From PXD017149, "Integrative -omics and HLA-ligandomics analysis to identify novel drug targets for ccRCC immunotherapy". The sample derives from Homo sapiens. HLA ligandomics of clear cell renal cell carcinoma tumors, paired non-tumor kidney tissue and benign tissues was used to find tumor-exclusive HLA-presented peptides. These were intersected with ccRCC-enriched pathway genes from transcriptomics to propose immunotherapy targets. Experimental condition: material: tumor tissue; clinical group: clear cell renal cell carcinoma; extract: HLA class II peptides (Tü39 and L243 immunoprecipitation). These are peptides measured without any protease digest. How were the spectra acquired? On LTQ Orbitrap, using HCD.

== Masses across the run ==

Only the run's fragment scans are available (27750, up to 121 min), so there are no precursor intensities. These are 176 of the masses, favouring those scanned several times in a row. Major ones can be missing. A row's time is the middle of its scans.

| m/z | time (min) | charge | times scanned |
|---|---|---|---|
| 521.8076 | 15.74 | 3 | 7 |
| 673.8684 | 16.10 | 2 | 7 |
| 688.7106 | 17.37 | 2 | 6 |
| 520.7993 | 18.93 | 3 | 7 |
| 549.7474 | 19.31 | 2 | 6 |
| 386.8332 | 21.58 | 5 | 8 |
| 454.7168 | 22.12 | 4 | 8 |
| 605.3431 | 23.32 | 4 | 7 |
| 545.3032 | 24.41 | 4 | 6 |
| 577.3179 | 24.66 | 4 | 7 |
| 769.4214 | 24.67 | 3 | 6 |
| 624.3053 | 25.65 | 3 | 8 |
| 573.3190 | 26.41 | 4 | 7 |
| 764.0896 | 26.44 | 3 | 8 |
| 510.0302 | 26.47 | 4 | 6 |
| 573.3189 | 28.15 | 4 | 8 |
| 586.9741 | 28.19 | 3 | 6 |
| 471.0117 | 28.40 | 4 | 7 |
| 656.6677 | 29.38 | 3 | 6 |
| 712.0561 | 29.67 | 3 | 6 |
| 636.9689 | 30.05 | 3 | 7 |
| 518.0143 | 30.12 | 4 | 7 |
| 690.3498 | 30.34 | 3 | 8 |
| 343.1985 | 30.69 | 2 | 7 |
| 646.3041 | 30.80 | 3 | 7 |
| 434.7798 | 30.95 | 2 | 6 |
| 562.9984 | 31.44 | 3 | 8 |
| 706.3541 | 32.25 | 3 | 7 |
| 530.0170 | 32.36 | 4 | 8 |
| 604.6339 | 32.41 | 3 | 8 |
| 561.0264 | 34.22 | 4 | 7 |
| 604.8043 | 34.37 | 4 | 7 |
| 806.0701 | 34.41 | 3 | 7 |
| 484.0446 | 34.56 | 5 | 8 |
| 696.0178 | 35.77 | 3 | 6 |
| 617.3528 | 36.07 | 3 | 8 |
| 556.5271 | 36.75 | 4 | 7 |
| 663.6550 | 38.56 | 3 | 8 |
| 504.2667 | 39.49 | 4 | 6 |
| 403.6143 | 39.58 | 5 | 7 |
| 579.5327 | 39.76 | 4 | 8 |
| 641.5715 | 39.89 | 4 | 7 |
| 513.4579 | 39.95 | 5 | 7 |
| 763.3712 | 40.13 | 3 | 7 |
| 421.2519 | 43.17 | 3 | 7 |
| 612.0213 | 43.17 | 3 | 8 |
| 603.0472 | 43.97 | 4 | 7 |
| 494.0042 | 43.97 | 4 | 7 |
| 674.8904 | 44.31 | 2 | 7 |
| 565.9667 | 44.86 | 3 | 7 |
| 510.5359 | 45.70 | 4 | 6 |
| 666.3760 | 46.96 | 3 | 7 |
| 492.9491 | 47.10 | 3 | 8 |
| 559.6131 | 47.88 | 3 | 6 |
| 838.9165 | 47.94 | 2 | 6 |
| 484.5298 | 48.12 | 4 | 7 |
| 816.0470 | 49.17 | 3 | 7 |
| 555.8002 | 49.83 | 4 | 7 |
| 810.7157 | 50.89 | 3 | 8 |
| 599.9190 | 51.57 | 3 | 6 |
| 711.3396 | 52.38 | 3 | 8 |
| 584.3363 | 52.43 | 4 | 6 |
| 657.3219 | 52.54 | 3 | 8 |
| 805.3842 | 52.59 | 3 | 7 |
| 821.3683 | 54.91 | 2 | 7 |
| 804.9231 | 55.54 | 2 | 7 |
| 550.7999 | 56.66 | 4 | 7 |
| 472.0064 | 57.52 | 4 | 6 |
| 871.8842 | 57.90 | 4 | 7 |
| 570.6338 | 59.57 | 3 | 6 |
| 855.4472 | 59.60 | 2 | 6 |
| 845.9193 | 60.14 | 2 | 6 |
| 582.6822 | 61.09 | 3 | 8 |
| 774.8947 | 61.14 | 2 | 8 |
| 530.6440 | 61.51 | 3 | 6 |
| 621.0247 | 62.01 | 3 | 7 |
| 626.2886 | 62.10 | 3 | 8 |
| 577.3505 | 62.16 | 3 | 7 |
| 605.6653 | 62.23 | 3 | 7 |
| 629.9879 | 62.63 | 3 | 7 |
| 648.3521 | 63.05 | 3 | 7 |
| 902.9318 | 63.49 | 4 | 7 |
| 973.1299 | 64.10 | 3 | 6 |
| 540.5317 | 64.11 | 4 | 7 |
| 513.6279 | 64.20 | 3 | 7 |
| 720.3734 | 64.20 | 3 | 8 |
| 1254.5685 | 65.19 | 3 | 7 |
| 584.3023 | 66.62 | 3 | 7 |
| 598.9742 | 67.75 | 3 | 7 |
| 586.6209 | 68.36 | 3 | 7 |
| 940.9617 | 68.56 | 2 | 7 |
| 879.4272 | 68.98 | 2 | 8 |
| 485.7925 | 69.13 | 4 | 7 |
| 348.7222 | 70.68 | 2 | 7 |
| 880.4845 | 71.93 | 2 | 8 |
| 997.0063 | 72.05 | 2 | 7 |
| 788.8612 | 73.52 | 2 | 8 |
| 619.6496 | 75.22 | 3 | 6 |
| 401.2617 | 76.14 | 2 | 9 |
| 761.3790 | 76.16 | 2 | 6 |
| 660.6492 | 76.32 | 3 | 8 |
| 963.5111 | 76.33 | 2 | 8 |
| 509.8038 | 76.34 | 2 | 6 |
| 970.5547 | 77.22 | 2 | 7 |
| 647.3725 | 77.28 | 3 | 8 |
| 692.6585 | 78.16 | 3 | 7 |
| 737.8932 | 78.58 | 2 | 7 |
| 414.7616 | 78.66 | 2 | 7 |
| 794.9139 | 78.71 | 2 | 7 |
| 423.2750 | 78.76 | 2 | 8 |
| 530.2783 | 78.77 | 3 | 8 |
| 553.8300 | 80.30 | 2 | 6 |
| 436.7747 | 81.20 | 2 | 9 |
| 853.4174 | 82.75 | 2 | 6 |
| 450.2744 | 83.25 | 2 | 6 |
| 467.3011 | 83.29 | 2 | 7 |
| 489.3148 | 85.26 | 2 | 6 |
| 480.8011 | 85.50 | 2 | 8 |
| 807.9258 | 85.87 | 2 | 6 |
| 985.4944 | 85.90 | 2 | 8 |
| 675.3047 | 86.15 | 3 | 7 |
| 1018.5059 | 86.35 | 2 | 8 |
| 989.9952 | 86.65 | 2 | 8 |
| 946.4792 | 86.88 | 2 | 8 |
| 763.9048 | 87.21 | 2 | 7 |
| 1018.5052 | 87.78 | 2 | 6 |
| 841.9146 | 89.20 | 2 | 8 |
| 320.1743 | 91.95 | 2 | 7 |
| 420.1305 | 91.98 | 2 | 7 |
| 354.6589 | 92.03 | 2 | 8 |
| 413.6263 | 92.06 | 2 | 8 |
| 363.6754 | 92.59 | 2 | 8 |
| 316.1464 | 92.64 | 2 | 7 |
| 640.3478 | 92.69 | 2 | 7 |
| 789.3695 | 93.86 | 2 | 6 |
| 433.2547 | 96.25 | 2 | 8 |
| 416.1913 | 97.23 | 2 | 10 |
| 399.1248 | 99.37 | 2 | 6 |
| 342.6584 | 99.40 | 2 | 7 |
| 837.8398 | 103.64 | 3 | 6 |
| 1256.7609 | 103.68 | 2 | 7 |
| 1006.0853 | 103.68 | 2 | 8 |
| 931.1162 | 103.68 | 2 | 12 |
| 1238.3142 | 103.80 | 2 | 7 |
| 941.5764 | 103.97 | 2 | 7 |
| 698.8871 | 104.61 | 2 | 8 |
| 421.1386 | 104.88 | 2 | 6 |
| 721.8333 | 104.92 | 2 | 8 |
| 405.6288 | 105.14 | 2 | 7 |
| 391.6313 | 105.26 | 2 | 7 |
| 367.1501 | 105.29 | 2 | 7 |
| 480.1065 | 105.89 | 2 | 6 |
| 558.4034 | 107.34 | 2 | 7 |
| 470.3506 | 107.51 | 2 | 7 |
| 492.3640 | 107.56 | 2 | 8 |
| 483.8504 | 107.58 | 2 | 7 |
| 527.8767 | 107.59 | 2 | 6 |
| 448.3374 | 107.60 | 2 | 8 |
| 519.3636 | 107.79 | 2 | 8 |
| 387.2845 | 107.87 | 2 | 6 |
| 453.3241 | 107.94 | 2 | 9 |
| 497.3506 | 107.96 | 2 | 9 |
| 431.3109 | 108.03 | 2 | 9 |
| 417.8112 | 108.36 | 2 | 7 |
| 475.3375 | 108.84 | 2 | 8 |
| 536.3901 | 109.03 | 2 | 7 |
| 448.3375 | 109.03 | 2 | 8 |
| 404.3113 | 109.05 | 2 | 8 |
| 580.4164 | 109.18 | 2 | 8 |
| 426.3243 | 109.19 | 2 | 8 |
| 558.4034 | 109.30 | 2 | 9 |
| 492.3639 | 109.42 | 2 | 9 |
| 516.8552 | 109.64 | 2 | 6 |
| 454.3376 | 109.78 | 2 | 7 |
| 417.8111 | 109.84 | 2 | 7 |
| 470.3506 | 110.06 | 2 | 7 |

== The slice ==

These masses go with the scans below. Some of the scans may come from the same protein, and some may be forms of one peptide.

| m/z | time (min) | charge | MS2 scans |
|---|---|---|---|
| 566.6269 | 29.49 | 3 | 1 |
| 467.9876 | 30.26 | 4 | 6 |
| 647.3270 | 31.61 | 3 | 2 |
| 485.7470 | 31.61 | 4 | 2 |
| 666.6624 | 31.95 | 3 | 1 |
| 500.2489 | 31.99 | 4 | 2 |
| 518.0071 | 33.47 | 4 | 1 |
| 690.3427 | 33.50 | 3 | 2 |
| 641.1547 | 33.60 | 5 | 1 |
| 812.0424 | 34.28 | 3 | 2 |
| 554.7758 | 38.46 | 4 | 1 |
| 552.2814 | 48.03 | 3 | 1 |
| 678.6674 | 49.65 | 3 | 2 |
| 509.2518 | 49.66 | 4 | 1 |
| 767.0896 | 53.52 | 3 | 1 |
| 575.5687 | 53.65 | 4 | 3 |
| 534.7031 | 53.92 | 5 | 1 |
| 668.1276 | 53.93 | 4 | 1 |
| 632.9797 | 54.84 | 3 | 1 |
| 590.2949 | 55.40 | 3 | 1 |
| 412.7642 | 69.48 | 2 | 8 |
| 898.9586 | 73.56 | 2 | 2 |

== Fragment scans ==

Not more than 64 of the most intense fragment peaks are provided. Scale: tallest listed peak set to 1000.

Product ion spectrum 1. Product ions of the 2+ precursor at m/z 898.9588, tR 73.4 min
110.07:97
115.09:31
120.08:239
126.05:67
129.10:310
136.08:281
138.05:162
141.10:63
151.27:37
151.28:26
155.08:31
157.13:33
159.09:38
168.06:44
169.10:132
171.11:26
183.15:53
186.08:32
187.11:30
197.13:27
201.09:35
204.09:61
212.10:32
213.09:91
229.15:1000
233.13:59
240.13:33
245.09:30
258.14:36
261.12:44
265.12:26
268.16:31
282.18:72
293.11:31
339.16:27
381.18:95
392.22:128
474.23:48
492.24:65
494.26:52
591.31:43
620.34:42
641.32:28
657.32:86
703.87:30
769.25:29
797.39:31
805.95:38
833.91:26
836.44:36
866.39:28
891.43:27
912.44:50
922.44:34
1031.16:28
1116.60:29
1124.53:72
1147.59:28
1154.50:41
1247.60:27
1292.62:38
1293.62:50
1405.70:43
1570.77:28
Peptide call: YEKAVSSFPDPALYPL
How sure: 99%
Peak labels: {"imm F": 120.08, "imm Y": 136.08, "internal PA-28": 141.10, "internal PA": 169.10, "internal AV": 171.11, "internal VS": 187.11, "internal PD": 213.09, "y2": 229.15, "internal YP-28": 233.13, "internal EK-18": 240.13, "internal EK": 258.14, "internal YP": 261.12, "a2": 265.12, "internal PAL": 282.18, "b2": 293.11, "internal PDPA": 381.18, "y3": 392.22, "b4-18": 474.23, "b4": 492.24, "internal PDPAL": 494.26, "b5": 591.31, "internal PDPALY": 657.32, "b8": 912.44, "b10": 1124.53, "b12": 1292.62, "b12 iso1": 1293.62, "b13": 1405.70}

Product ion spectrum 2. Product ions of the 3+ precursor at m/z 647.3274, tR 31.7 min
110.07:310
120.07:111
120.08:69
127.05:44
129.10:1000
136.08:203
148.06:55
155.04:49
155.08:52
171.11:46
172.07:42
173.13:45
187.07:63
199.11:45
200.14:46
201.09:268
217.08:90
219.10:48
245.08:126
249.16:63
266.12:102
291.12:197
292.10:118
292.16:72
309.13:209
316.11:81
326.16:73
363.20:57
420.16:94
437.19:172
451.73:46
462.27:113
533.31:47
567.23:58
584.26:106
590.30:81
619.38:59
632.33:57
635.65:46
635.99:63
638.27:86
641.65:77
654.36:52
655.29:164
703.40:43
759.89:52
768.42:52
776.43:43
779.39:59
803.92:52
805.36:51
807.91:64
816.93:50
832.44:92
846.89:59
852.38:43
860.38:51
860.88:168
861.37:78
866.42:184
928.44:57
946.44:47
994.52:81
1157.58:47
Peptide call: GNHQFAKYKSFKVADEA
How sure: 99%
Peak labels: {"imm H": 110.07, "imm F": 120.08, "imm Y": 136.08, "b2-17": 155.04, "internal VA": 171.11, "b2": 172.07, "internal AD": 187.07, "internal AK": 200.14, "y2-18": 201.09, "internal DE-28": 217.08, "y2": 219.10, "internal DE": 245.08, "internal HQ": 266.12, "b3-18": 291.12, "b3-17": 292.10, "internal KY": 292.16, "b3": 309.13, "y3-18": 316.11, "internal AKY": 363.20, "b4-17": 420.16, "b4": 437.19, "internal SFKV": 462.27, "b5-17": 567.23, "b5": 584.26, "y15^3": 590.30, "y6": 632.33, "b6-17": 638.27, "parent-17^3": 641.65, "b6": 655.29, "b13-17^2": 759.89, "y7": 779.39, "b14^2": 803.92, "y14-17^2": 807.91, "y8": 866.42, "b8-18": 928.44, "b8": 946.44, "y9": 994.52, "y10": 1157.58}

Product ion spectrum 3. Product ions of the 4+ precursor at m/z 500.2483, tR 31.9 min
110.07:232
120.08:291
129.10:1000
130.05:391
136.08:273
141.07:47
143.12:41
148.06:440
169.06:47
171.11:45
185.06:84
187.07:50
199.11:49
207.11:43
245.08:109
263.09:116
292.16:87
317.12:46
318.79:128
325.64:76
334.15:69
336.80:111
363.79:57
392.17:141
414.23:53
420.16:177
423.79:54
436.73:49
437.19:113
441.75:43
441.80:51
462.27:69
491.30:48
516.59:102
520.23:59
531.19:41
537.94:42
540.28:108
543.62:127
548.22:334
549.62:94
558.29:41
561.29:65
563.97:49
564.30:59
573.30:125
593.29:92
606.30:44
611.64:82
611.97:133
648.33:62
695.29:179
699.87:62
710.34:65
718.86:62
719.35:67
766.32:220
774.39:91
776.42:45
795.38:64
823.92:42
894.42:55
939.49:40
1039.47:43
Peptide call: EGNHQFAKYKSFKVADE
How sure: 90%
Peak labels: {"imm H": 110.07, "imm F": 120.08, "y1-18": 130.05, "imm Y": 136.08, "internal VA-28": 143.12, "y1": 148.06, "b2-18": 169.06, "internal VA": 171.11, "b2": 187.07, "y2-18": 245.08, "y2": 263.09, "internal KY": 292.16, "internal KVAD": 414.23, "b4-18": 420.16, "internal GNHQ": 437.19, "internal SFKV": 462.27, "internal AKYK": 491.30, "b5-18": 548.22, "y5": 561.29, "b10-18^2": 593.29, "b6-18": 695.29, "b12-18^2": 710.34, "b12^2": 719.35, "b7-18": 766.32, "b13-18^2": 774.39, "y7": 795.38, "b14-18^2": 823.92, "b8-18": 894.42}

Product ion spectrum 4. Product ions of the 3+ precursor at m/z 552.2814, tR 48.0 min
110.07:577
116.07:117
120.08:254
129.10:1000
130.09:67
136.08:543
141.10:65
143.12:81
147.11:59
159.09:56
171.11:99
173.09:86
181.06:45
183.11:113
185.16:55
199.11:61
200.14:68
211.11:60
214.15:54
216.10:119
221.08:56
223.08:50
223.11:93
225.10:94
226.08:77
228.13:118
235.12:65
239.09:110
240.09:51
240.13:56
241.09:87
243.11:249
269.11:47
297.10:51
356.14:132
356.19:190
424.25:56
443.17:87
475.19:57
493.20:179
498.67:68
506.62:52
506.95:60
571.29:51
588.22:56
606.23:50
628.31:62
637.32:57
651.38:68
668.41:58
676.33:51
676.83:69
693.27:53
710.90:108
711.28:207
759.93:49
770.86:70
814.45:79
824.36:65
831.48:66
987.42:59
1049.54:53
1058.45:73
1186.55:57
Peptide call: INQIKAYISMHSYS
How sure: 99%
Peak labels: {"imm H": 110.07, "imm Y": 136.08, "a2": 200.14, "b2-17": 211.11, "b2": 228.13, "y6^2": 356.14, "b3": 356.19, "internal SMHS": 443.17, "y4-18": 475.19, "y4": 493.20, "y5-18": 606.23, "b6-17": 651.38, "b6": 668.41, "y6-18": 693.27, "y6": 711.28, "b7-17": 814.45, "y7": 824.36, "b7": 831.48, "y8": 987.42, "y9": 1058.45, "y10": 1186.55}

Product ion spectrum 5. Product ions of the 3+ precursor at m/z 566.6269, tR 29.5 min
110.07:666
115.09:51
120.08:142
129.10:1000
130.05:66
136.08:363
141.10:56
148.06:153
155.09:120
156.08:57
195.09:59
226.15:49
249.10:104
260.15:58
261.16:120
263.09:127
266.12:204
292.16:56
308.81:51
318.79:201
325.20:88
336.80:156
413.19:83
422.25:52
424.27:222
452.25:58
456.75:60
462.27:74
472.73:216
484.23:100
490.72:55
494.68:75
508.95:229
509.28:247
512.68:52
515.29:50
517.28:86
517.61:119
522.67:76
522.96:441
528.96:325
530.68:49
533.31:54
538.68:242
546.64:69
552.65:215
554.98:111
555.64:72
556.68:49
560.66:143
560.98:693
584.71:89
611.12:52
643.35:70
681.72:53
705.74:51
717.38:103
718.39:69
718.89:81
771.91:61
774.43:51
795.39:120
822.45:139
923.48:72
Relative to scan 3, the neutral mass is about 300.11 Da lighter. Shared peaks include scan 3's y1, y2 and y7.
Peptide call: HQFAKYKSFKVADE
How sure: 99%
Peak labels: {"imm H": 110.07, "imm F": 120.08, "y1-18": 130.05, "imm Y": 136.08, "y1": 148.06, "b2-17": 249.10, "y2": 263.09, "b2": 266.12, "b3": 413.19, "b7^2": 452.25, "internal SFKV": 462.27, "b4": 484.23, "b12^2": 718.39, "b12^2 iso1": 718.89, "y7": 795.39, "y8": 923.48}

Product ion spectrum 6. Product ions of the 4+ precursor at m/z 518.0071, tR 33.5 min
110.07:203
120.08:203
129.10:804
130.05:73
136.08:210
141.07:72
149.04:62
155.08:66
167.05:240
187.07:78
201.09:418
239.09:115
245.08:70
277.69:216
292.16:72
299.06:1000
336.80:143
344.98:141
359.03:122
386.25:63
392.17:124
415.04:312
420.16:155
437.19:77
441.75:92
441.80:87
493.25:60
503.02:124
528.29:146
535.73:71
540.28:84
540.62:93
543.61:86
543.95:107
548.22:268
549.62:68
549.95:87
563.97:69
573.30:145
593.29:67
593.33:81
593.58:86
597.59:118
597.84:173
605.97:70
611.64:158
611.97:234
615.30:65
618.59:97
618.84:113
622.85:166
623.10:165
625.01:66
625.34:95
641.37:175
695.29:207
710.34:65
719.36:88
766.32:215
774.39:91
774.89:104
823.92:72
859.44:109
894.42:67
Peptide call: EGNHQFAKYKSFKVADEA
How sure: 60%
Alternatives: something else 40%
Peak labels: {"imm H": 110.07, "imm F": 120.08, "imm Y": 136.08, "b2": 187.07, "y2-18": 201.09, "b4-18": 420.16, "internal GNHQ": 437.19, "b5-18": 548.22, "b10-18^2": 593.29, "y6-17": 615.30, "b6-18": 695.29, "b12-18^2": 710.34, "b12^2": 719.36, "b7-18": 766.32, "b13-18^2": 774.39, "b13-17^2": 774.89, "b14-18^2": 823.92, "b15-18^2": 859.44, "b8-18": 894.42}

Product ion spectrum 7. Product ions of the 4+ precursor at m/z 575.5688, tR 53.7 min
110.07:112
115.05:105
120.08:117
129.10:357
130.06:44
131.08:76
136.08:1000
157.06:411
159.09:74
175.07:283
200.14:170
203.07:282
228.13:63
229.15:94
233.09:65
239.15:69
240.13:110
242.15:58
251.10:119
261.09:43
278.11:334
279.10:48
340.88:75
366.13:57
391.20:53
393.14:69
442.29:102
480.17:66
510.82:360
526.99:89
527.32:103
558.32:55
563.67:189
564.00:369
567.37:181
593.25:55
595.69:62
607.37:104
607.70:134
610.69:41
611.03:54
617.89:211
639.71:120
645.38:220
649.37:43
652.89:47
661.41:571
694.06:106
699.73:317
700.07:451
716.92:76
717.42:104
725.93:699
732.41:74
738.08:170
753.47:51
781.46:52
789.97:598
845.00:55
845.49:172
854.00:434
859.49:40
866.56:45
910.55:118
Peptide call: SDYNIQKESTLHLVLRLRGG
How sure: 99%
Peak labels: {"imm H": 110.07, "y2-18": 115.05, "imm Y": 136.08, "a2": 175.07, "internal NI-28": 200.14, "b2": 203.07, "internal NI": 228.13, "internal IQ": 242.15, "internal DY-28": 251.10, "internal YN": 278.11, "internal DY": 279.10, "y9^3": 340.88, "b3": 366.13, "internal YNI": 391.20, "internal DYN": 393.14, "y8^2": 442.29, "b4": 480.17, "y9^2": 510.82, "y14^3": 526.99, "y14^3 iso1": 527.32, "y10^2": 567.37, "b5": 593.25, "y16^3": 607.37, "y16^3 iso1": 607.70, "y11^2": 617.89, "y17^3": 645.38, "y12-17^2": 652.89, "y12^2": 661.41, "y18^3": 699.73, "y18^3 iso1": 700.07, "y13-18^2": 716.92, "y13-17^2": 717.42, "y13^2": 725.93, "y19^3": 738.08, "y7-17": 753.47, "y14-17^2": 781.46, "y14^2": 789.97, "y15-18^2": 845.00, "y15-17^2": 845.49, "y15^2": 854.00, "y8-17": 866.56, "y16^2": 910.55}

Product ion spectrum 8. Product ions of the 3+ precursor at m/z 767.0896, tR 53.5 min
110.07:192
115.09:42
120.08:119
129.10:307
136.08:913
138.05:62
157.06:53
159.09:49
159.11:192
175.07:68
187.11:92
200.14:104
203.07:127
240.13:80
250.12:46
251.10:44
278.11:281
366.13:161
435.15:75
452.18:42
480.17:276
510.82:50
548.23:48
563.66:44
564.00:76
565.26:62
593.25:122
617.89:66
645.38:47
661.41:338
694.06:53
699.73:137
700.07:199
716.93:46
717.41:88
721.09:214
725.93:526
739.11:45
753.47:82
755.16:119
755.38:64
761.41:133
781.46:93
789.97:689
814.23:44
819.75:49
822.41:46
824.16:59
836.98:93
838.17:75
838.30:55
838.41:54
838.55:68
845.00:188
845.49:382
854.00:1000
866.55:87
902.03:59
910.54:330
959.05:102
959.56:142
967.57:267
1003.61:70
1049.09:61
Same neutral mass as scan 7, at another charge and at about the same time. Recurring here: scan 7's y11^2, y12^2, y13^2, y14^2, y15^2, y16^2, y17^3 and y18^3.
Peptide call: SDYNIQKESTLHLVLRLRGG
How sure: 90%
Peak labels: {"imm H": 110.07, "imm Y": 136.08, "a2": 175.07, "b2": 203.07, "internal YN-28": 250.12, "internal YN": 278.11, "b3": 366.13, "a4": 452.18, "b4": 480.17, "y9^2": 510.82, "a5": 565.26, "b5": 593.25, "y11^2": 617.89, "y17^3": 645.38, "y12^2": 661.41, "y18^3": 699.73, "y18^3 iso1": 700.07, "y13-17^2": 717.41, "y13^2": 725.93, "y7-17": 753.47, "parent-17^3": 761.41, "y14-17^2": 781.46, "y14^2": 789.97, "y15-18^2": 845.00, "y15-17^2": 845.49, "y15^2": 854.00, "y8-17": 866.55, "y16-17^2": 902.03, "y16^2": 910.54, "y17-17^2": 959.05, "y17-17^2 iso1": 959.56, "y17^2": 967.57, "y9-17": 1003.61, "y18^2": 1049.09}

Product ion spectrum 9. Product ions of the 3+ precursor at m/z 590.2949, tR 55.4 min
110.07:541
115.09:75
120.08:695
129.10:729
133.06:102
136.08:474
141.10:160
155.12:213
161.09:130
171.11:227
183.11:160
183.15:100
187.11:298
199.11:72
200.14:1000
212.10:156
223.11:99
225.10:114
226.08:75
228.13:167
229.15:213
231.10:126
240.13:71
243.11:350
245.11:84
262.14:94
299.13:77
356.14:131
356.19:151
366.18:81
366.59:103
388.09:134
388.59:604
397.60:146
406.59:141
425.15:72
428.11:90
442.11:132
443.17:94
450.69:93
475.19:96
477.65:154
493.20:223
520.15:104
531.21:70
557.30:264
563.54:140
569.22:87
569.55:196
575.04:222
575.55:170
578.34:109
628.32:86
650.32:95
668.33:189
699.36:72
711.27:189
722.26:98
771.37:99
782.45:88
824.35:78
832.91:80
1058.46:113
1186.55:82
Against scan 4, this peptide measures about 114.04 Da heavier. The peaks in common include scan 4's y4, y6, y6^2, y7, y9 and y10. Moved by the same mass: that scan's b6 to 782.45 (b7 here).
Peptide call: NINQIKAYISMHSYS
How sure: 99%
Peak labels: {"imm H": 110.07, "imm Y": 136.08, "a2": 200.14, "b2": 228.13, "y6^2": 356.14, "internal INQ": 356.19, "internal SMHS": 443.17, "y4-18": 475.19, "y4": 493.20, "y11^2": 650.32, "y6": 711.27, "y13^2": 771.37, "b7": 782.45, "y7": 824.35, "y9": 1058.46, "y10": 1186.55}

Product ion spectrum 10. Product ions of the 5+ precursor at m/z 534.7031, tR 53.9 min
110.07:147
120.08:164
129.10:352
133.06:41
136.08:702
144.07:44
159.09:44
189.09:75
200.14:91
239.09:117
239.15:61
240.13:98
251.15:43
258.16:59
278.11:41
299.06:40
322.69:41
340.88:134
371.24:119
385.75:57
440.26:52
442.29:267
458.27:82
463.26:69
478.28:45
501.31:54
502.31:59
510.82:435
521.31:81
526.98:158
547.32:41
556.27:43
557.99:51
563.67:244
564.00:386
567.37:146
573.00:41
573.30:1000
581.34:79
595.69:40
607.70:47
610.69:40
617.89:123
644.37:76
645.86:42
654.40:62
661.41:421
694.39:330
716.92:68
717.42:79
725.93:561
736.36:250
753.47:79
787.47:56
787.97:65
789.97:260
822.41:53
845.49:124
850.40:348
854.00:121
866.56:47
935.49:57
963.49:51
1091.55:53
Relative to scan 8, the neutral mass is about 370.23 Da heavier. Recurring here: that scan's y9^2, y11^2, y12^2, y13^2, y14^2 and y15^2. Shifted by that mass: scan 8's b2 to 573.30 (b5 here), b3 to 736.36 (b6 here), b4 to 850.40 (b7 here), b5 to 963.49 (b8 here).
Peptide call: RTLSDYNIQKESTLHLVLRLRGG
How sure: 99%
Peak labels: {"imm H": 110.07, "y2": 133.06, "imm Y": 136.08, "internal ST": 189.09, "internal LH": 251.15, "b2": 258.16, "internal YN": 278.11, "y9^3": 340.88, "b3": 371.24, "y7^2": 385.75, "b4-18": 440.26, "y8^2": 442.29, "b4": 458.27, "y9-17^2": 502.31, "y9^2": 510.82, "y14^3": 526.98, "b5-17": 556.27, "y10^2": 567.37, "b5": 573.30, "y11^2": 617.89, "y6-17": 654.40, "y12^2": 661.41, "y13-18^2": 716.92, "y13-17^2": 717.42, "y13^2": 725.93, "b6": 736.36, "y7-17": 753.47, "y14^2": 789.97, "a7": 822.41, "y15-17^2": 845.49, "b7": 850.40, "y15^2": 854.00, "y8-17": 866.56, "a8": 935.49, "b8": 963.49, "b9": 1091.55}

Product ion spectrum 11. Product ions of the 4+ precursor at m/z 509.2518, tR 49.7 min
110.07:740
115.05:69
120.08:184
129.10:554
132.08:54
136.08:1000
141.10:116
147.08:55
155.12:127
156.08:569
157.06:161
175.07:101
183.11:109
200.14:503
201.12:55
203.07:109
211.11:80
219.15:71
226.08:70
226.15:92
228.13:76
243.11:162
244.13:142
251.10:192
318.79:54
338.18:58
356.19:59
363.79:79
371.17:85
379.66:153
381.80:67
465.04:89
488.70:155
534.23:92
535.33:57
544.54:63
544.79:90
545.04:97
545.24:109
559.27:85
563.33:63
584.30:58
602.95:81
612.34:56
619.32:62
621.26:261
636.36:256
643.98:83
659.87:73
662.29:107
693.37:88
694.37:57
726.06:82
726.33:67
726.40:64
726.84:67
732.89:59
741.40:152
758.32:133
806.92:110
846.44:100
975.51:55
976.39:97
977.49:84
Relative to scan 9, the neutral mass is about 265.12 Da heavier. Recurring here: that scan's b2. Moved by the same mass, divided by the ion's charge: that scan's y4 to 758.32 (y6 here), y6 to 976.39 (y8 here), y6^2 to 488.70 (y8^2 here).
Peptide call: NINQIKAYISMHSYSQH
How sure: 98%
Peak labels: {"imm H": 110.07, "imm Y": 136.08, "y1": 156.08, "internal IS-18": 183.11, "a2": 200.14, "internal IS": 201.12, "b2-17": 211.11, "b2": 228.13, "internal NQ": 243.11, "internal SY": 251.10, "internal INQ": 356.19, "y3": 371.17, "y6^2": 379.66, "y8^2": 488.70, "y4": 534.23, "y9^2": 545.24, "y15^3": 602.95, "y5": 621.26, "y11^2": 662.29, "y6": 758.32, "y8": 976.39}

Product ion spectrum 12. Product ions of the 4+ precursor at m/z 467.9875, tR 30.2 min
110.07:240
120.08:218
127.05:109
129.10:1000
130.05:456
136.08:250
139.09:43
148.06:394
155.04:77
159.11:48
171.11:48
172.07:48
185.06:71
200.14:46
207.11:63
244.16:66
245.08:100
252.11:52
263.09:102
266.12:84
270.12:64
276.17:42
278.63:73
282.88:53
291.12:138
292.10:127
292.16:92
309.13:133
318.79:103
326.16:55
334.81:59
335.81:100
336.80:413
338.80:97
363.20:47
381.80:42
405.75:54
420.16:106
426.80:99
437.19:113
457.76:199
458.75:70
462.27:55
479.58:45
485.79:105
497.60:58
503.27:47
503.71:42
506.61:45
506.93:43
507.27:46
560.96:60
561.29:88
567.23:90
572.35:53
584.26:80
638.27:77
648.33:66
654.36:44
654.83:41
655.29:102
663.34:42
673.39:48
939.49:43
Compared with scan 2, this peptide measures about 71.04 Da lighter. Shared peaks include scan 2's b2, b3, b4, b5 and b6. Shifted by that mass: that scan's y2 to 148.06 (y1 here), y6 to 561.29 (y5 here).
Peptide call: GNHQFAKYKSFKVADE
How sure: 99%
Peak labels: {"imm H": 110.07, "imm F": 120.08, "y1-18": 130.05, "imm Y": 136.08, "y1": 148.06, "b2-17": 155.04, "internal VA": 171.11, "b2": 172.07, "internal AK": 200.14, "y2-18": 245.08, "internal NH": 252.11, "y2": 263.09, "internal HQ": 266.12, "internal FK": 276.17, "b3-18": 291.12, "b3-17": 292.10, "internal KY": 292.16, "b3": 309.13, "internal AKY": 363.20, "b4-17": 420.16, "b4": 437.19, "internal SFKV": 462.27, "b12^3": 479.58, "y5": 561.29, "b5-17": 567.23, "b5": 584.26, "b6-17": 638.27, "b11^2": 654.83, "b6": 655.29}

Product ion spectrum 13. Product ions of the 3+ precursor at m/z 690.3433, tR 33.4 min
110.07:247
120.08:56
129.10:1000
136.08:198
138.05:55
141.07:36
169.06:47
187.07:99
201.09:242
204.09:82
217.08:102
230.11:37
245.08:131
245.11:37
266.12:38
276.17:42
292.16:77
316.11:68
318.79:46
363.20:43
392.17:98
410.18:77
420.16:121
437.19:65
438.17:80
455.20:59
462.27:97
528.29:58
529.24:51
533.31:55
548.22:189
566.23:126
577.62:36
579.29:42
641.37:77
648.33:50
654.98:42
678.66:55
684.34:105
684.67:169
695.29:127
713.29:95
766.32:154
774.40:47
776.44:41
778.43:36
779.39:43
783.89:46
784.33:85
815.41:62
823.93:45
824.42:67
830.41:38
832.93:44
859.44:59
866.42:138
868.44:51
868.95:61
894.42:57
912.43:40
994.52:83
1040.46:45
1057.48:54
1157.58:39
Relative to scan 2, this peptide measures about 129.05 Da heavier. Shared peaks include scan 2's y7, y8, y9 and y10. Moved by the same mass, divided by the ion's charge: scan 2's b3 to 438.17 (b4 here), b4 to 566.23 (b5 here), b5 to 713.29 (b6 here), b6 to 784.33 (b7 here), b14^2 to 868.44 (b15^2 here).
Peptide call: EGNHQFAKYKSFKVADEA
How sure: 99%
Peak labels: {"imm H": 110.07, "imm F": 120.08, "imm Y": 136.08, "b2-18": 169.06, "b2": 187.07, "y2-18": 201.09, "internal DE-28": 217.08, "internal DE": 245.08, "internal HQ": 266.12, "internal FK": 276.17, "internal KY": 292.16, "y3-18": 316.11, "internal AKY": 363.20, "a4": 410.18, "b4-18": 420.16, "internal GNHQ": 437.19, "b4": 438.17, "internal SFKV": 462.27, "b9-18^2": 529.24, "b5-18": 548.22, "b5": 566.23, "y10^2": 579.29, "parent-18^3": 684.34, "parent-17^3": 684.67, "b6-18": 695.29, "b6": 713.29, "b7-18": 766.32, "b13-18^2": 774.40, "y7": 779.39, "b7": 784.33, "b14-18^2": 823.93, "b14-17^2": 824.42, "b14^2": 832.93, "b15-18^2": 859.44, "y8": 866.42, "b15^2": 868.44, "b15^2 iso1": 868.95, "b8-18": 894.42, "b8": 912.43, "y9": 994.52, "b9-18": 1057.48, "y10": 1157.58}

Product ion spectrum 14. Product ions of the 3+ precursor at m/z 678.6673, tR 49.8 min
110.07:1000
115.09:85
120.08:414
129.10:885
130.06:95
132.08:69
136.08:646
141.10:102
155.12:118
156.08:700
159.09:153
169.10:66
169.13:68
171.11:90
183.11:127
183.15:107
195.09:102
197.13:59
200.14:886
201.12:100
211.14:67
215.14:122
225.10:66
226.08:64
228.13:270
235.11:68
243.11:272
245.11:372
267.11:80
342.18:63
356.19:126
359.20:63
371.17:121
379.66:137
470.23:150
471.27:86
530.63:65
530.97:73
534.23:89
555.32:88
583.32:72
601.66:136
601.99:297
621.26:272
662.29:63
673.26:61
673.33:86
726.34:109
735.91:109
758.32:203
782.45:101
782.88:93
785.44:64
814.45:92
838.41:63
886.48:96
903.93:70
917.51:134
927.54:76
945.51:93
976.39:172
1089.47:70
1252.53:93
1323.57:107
The same neutral mass as scan 11, in a different charge state and at about the same time. Shared peaks include scan 11's y1, y3, y4, y5, y6, y6^2, y8 and y11^2.
Peptide call: NINQIKAYISMHSYSQH
How sure: 98%
Peak labels: {"imm H": 110.07, "imm Y": 136.08, "y1": 156.08, "internal IS-18": 183.11, "a2": 200.14, "internal IS": 201.12, "internal HS": 225.10, "b2": 228.13, "internal AY": 235.11, "internal NQ": 243.11, "y2-17": 267.11, "b3": 342.18, "internal INQ": 356.19, "y3": 371.17, "y6^2": 379.66, "b4": 470.23, "y4": 534.23, "a5": 555.32, "b5": 583.32, "y5": 621.26, "y11^2": 662.29, "y12^2": 726.34, "y6": 758.32, "b7": 782.45, "y13^2": 782.88, "y15^2": 903.93, "a8": 917.51, "b8": 945.51, "y8": 976.39, "y9": 1089.47, "y10": 1252.53, "y11": 1323.57}

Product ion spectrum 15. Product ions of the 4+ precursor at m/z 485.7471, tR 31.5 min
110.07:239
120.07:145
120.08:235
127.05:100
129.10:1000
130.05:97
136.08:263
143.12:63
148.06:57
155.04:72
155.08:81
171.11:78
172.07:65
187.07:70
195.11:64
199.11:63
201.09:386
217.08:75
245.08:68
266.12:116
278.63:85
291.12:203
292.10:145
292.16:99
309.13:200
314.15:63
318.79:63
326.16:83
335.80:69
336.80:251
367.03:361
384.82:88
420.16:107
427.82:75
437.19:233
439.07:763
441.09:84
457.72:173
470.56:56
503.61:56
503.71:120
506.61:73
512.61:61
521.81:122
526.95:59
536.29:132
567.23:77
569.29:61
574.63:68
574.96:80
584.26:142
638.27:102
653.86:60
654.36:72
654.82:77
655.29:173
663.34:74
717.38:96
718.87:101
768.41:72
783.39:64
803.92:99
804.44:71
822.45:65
The same neutral mass as scan 2, in a different charge state and at about the same time. The peaks in common include scan 2's b2, b3, b4, b5, b6 and b14^2.
Peptide call: GNHQFAKYKSFKVADEA
How sure: 99%
Peak labels: {"imm H": 110.07, "imm F": 120.08, "imm Y": 136.08, "b2-17": 155.04, "b2": 172.07, "y2-18": 201.09, "b3-18": 291.12, "b3-17": 292.10, "b3": 309.13, "b4-17": 420.16, "b4": 437.19, "b13^3": 512.61, "b14^3": 536.29, "b5-17": 567.23, "b15^3": 574.63, "b15^3 iso1": 574.96, "b5": 584.26, "b6-17": 638.27, "b11^2": 654.82, "b6": 655.29, "b12^2": 718.87, "b13^2": 768.41, "b7": 783.39, "b14^2": 803.92}

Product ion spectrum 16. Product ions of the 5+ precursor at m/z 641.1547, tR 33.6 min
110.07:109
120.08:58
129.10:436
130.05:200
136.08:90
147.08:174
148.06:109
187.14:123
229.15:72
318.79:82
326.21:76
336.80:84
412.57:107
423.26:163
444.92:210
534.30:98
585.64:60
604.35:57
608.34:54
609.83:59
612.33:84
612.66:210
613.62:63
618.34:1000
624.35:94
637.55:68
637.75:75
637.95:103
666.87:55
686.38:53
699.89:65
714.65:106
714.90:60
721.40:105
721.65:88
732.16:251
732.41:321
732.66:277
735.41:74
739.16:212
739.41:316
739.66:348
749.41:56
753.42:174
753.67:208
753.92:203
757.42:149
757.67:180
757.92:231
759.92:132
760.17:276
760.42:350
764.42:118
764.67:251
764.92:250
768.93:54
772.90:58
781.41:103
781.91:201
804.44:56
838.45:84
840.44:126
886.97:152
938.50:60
Peptide call: unidentified

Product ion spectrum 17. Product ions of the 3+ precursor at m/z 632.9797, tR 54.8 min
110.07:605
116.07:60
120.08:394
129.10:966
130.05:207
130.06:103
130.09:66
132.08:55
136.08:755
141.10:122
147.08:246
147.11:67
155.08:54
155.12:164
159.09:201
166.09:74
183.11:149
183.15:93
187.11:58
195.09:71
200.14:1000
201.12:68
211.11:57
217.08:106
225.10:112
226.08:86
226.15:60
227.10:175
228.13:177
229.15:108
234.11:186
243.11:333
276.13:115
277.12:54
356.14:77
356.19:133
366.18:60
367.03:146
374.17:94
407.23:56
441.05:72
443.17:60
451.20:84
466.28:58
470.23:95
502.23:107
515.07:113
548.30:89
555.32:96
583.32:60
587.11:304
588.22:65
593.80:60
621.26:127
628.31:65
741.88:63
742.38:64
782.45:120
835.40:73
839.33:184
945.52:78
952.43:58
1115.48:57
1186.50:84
Relative to scan 9, this peptide measures about 128.05 Da heavier. The peaks in common include scan 9's b2 and b7. Shifted by that mass, divided by the ion's charge: that scan's y4 to 621.26 (y5 here), y6 to 839.33 (y7 here), y9 to 1186.50 (y10 here), y13^2 to 835.40 (y14^2 here).
Peptide call: NINQIKAYISMHSYSQ
How sure: 99%
Peak labels: {"imm H": 110.07, "y1-17": 130.05, "imm Y": 136.08, "y1": 147.08, "internal IS-18": 183.11, "a2": 200.14, "internal IS": 201.12, "b2-17": 211.11, "y2-17": 217.08, "internal HS": 225.10, "b2": 228.13, "y2": 234.11, "internal NQ": 243.11, "internal SMH": 356.14, "internal INQ": 356.19, "internal SMHS": 443.17, "b4": 470.23, "a5": 555.32, "b5": 583.32, "y5": 621.26, "b13-18^2": 741.88, "b13-17^2": 742.38, "b7": 782.45, "y14^2": 835.40, "y7": 839.33, "b8": 945.52, "y9": 1115.48, "y10": 1186.50}

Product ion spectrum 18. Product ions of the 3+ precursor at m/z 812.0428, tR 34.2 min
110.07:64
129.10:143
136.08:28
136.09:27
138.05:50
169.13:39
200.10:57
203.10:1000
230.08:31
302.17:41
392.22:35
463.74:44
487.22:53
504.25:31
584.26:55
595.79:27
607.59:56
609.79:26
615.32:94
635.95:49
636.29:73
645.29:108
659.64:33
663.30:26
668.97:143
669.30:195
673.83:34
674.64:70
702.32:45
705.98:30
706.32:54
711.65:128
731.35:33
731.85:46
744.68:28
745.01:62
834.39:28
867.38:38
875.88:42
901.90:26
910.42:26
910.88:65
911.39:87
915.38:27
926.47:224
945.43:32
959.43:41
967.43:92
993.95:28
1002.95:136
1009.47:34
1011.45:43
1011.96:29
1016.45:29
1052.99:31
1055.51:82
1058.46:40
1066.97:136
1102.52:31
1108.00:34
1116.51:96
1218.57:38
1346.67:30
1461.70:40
Peptide call: no reliable match

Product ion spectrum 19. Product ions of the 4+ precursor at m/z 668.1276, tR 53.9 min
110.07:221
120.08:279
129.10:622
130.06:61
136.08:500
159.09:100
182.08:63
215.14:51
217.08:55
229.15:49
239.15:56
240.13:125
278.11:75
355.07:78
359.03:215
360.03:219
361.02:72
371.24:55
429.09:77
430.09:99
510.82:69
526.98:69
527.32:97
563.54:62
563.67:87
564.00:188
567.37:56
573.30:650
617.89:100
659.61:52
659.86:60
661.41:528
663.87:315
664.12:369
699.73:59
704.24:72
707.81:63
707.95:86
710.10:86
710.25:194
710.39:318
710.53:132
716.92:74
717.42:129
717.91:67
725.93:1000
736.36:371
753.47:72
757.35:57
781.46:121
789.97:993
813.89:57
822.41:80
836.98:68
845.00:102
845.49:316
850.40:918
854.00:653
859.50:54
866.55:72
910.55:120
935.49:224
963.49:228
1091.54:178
Same neutral mass as scan 10, at another charge and at about the same time. Shared peaks include scan 10's y9^2, y10^2, y11^2, y12^2, y13^2, y14^2, y14^3 and y15^2.
Peptide call: RTLSDYNIQKESTLHLVLRLRGG
How sure: 99%
Peak labels: {"imm H": 110.07, "imm Y": 136.08, "internal TL": 215.14, "internal ES": 217.08, "internal YN": 278.11, "b3": 371.24, "y9^2": 510.82, "y14^3": 526.98, "y14^3 iso1": 527.32, "y10^2": 567.37, "b5": 573.30, "y11^2": 617.89, "y12^2": 661.41, "parent-17^4": 663.87, "parent-17^4 iso1": 664.12, "y18^3": 699.73, "y13-18^2": 716.92, "y13^2": 725.93, "b6": 736.36, "y7-17": 753.47, "y14-17^2": 781.46, "y14^2": 789.97, "a7": 822.41, "y15-18^2": 845.00, "y15-17^2": 845.49, "b7": 850.40, "y15^2": 854.00, "y8-17": 866.55, "y16^2": 910.55, "a8": 935.49, "b8": 963.49, "b9": 1091.54}

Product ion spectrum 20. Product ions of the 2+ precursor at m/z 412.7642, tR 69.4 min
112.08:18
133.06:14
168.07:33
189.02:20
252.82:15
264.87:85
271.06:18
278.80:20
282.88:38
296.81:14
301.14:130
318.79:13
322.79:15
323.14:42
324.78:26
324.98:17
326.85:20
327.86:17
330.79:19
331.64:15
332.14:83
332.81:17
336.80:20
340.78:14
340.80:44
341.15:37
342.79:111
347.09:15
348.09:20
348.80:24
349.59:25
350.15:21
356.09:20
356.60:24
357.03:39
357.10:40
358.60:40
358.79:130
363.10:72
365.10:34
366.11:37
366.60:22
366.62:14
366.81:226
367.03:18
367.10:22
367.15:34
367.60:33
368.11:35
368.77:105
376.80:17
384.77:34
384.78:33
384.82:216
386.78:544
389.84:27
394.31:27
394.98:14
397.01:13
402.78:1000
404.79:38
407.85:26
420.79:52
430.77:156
Peptide call: unidentified

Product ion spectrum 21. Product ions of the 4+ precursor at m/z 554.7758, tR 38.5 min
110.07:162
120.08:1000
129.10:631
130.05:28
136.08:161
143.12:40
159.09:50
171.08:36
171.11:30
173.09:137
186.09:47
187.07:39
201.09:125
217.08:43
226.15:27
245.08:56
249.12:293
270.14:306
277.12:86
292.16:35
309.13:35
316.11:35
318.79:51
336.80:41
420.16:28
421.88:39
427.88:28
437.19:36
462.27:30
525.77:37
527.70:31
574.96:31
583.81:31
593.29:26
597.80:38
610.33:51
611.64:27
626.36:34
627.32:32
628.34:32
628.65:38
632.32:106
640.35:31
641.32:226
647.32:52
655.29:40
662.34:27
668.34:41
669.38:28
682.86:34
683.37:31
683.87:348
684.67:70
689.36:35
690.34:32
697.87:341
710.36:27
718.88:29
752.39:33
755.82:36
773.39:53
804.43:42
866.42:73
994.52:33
Relative to scan 2, the neutral mass is about 276.11 Da heavier. Recurring here: scan 2's y6, y8 and y9.
Peptide call: FEGNHQFAKYKSFKVADEA
How sure: 90%
Peak labels: {"imm H": 110.07, "imm F": 120.08, "imm Y": 136.08, "y2-18": 201.09, "a2": 249.12, "b2": 277.12, "internal GNH": 309.13, "y3-18": 316.11, "internal GNHQ": 437.19, "internal SFKV": 462.27, "y6": 632.32, "y17^3": 647.32, "y18^3": 690.34, "y13^2": 752.39, "y8": 866.42, "y9": 994.52}

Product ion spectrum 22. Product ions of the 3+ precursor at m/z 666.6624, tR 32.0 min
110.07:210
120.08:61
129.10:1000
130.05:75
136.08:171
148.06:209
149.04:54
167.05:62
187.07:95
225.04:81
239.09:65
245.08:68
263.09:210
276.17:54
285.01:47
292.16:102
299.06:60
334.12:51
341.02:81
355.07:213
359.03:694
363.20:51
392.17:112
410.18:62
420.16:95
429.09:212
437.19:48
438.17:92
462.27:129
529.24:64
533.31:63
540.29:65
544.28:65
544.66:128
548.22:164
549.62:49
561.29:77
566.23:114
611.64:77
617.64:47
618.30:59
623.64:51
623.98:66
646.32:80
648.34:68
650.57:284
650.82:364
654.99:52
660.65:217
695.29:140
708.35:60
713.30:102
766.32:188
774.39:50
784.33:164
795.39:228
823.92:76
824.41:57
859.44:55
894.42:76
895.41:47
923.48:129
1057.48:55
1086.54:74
The same neutral mass as scan 3, in a different charge state and at about the same time. Shared peaks include that scan's b2, y1, y2, y5 and y7.
Peptide call: EGNHQFAKYKSFKVADE
How sure: 99%
Peak labels: {"imm H": 110.07, "imm F": 120.08, "y1-18": 130.05, "imm Y": 136.08, "y1": 148.06, "b2": 187.07, "y2-18": 245.08, "y2": 263.09, "internal FK": 276.17, "internal KY": 292.16, "y3": 334.12, "internal AKY": 363.20, "a4": 410.18, "b4-18": 420.16, "internal GNHQ": 437.19, "b4": 438.17, "internal SFKV": 462.27, "b9-18^2": 529.24, "b5-18": 548.22, "y5": 561.29, "b5": 566.23, "y16^3": 623.64, "y16^3 iso1": 623.98, "parent-18^3": 660.65, "b6-18": 695.29, "y6": 708.35, "b6": 713.30, "b7-18": 766.32, "b13-18^2": 774.39, "b7": 784.33, "y7": 795.39, "b14-18^2": 823.92, "b14-17^2": 824.41, "b15-18^2": 859.44, "b8-18": 894.42, "b8-17": 895.41, "y8": 923.48, "b9-18": 1057.48, "y9": 1086.54}

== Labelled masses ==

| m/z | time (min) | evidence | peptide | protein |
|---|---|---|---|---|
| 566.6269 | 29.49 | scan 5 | HQFAKYKSFKVADE | FCN1 |
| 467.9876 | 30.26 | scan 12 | GNHQFAKYKSFKVADE | FCN1 |
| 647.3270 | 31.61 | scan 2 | GNHQFAKYKSFKVADEA | FCN1 |
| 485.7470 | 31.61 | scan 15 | GNHQFAKYKSFKVADEA | FCN1 |
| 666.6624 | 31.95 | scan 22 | EGNHQFAKYKSFKVADE | FCN1 |
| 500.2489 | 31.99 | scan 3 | EGNHQFAKYKSFKVADE | FCN1 |
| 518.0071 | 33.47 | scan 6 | EGNHQFAKYKSFKVADEA (uncertain) | FCN1, if the peptide is right |
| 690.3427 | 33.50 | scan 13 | EGNHQFAKYKSFKVADEA | FCN1 |
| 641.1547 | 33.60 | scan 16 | unknown | - |
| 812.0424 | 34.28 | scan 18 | unknown | - |
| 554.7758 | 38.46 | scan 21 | FEGNHQFAKYKSFKVADEA | FCN1 |
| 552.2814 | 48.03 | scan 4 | INQIKAYISMHSYS | CPB2 |
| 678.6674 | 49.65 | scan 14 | NINQIKAYISMHSYSQH | CPB2 |
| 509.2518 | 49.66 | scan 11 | NINQIKAYISMHSYSQH | CPB2 |
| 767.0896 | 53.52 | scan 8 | SDYNIQKESTLHLVLRLRGG | RPS27A (or a close relative) |
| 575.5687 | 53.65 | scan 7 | SDYNIQKESTLHLVLRLRGG | RPS27A (or a close relative) |
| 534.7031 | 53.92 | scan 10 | RTLSDYNIQKESTLHLVLRLRGG | RPS27A (or a close relative) |
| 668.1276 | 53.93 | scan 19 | RTLSDYNIQKESTLHLVLRLRGG | RPS27A (or a close relative) |
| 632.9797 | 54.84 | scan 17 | NINQIKAYISMHSYSQ | CPB2 |
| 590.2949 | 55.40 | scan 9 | NINQIKAYISMHSYS | CPB2 |
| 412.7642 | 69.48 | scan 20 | unknown | - |
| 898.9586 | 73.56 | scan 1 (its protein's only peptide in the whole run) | YEKAVSSFPDPALYPL | FLT1 (rests on one peptide) |

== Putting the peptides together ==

- Scans 2, 3, 5, 12, 13, 15, 21 and 22: 6 peptides of Ficolin-1 (FCN1, O00602). These scans cover residues 211-229 of its 326 residues. Scan 6 may belong here too.
- Scans 4, 9, 11, 14 and 17: 4 peptides of Carboxypeptidase B2 (CPB2, Q96IY4). These scans cover residues 299-315 of its 423 residues.
- Scans 7, 8, 10 and 19: 2 peptides of Ubiquitin-ribosomal protein eS31 fusion protein (RPS27A, P62979). These scans cover residues 54-76 of its 156 residues. Each could also come from a close relative.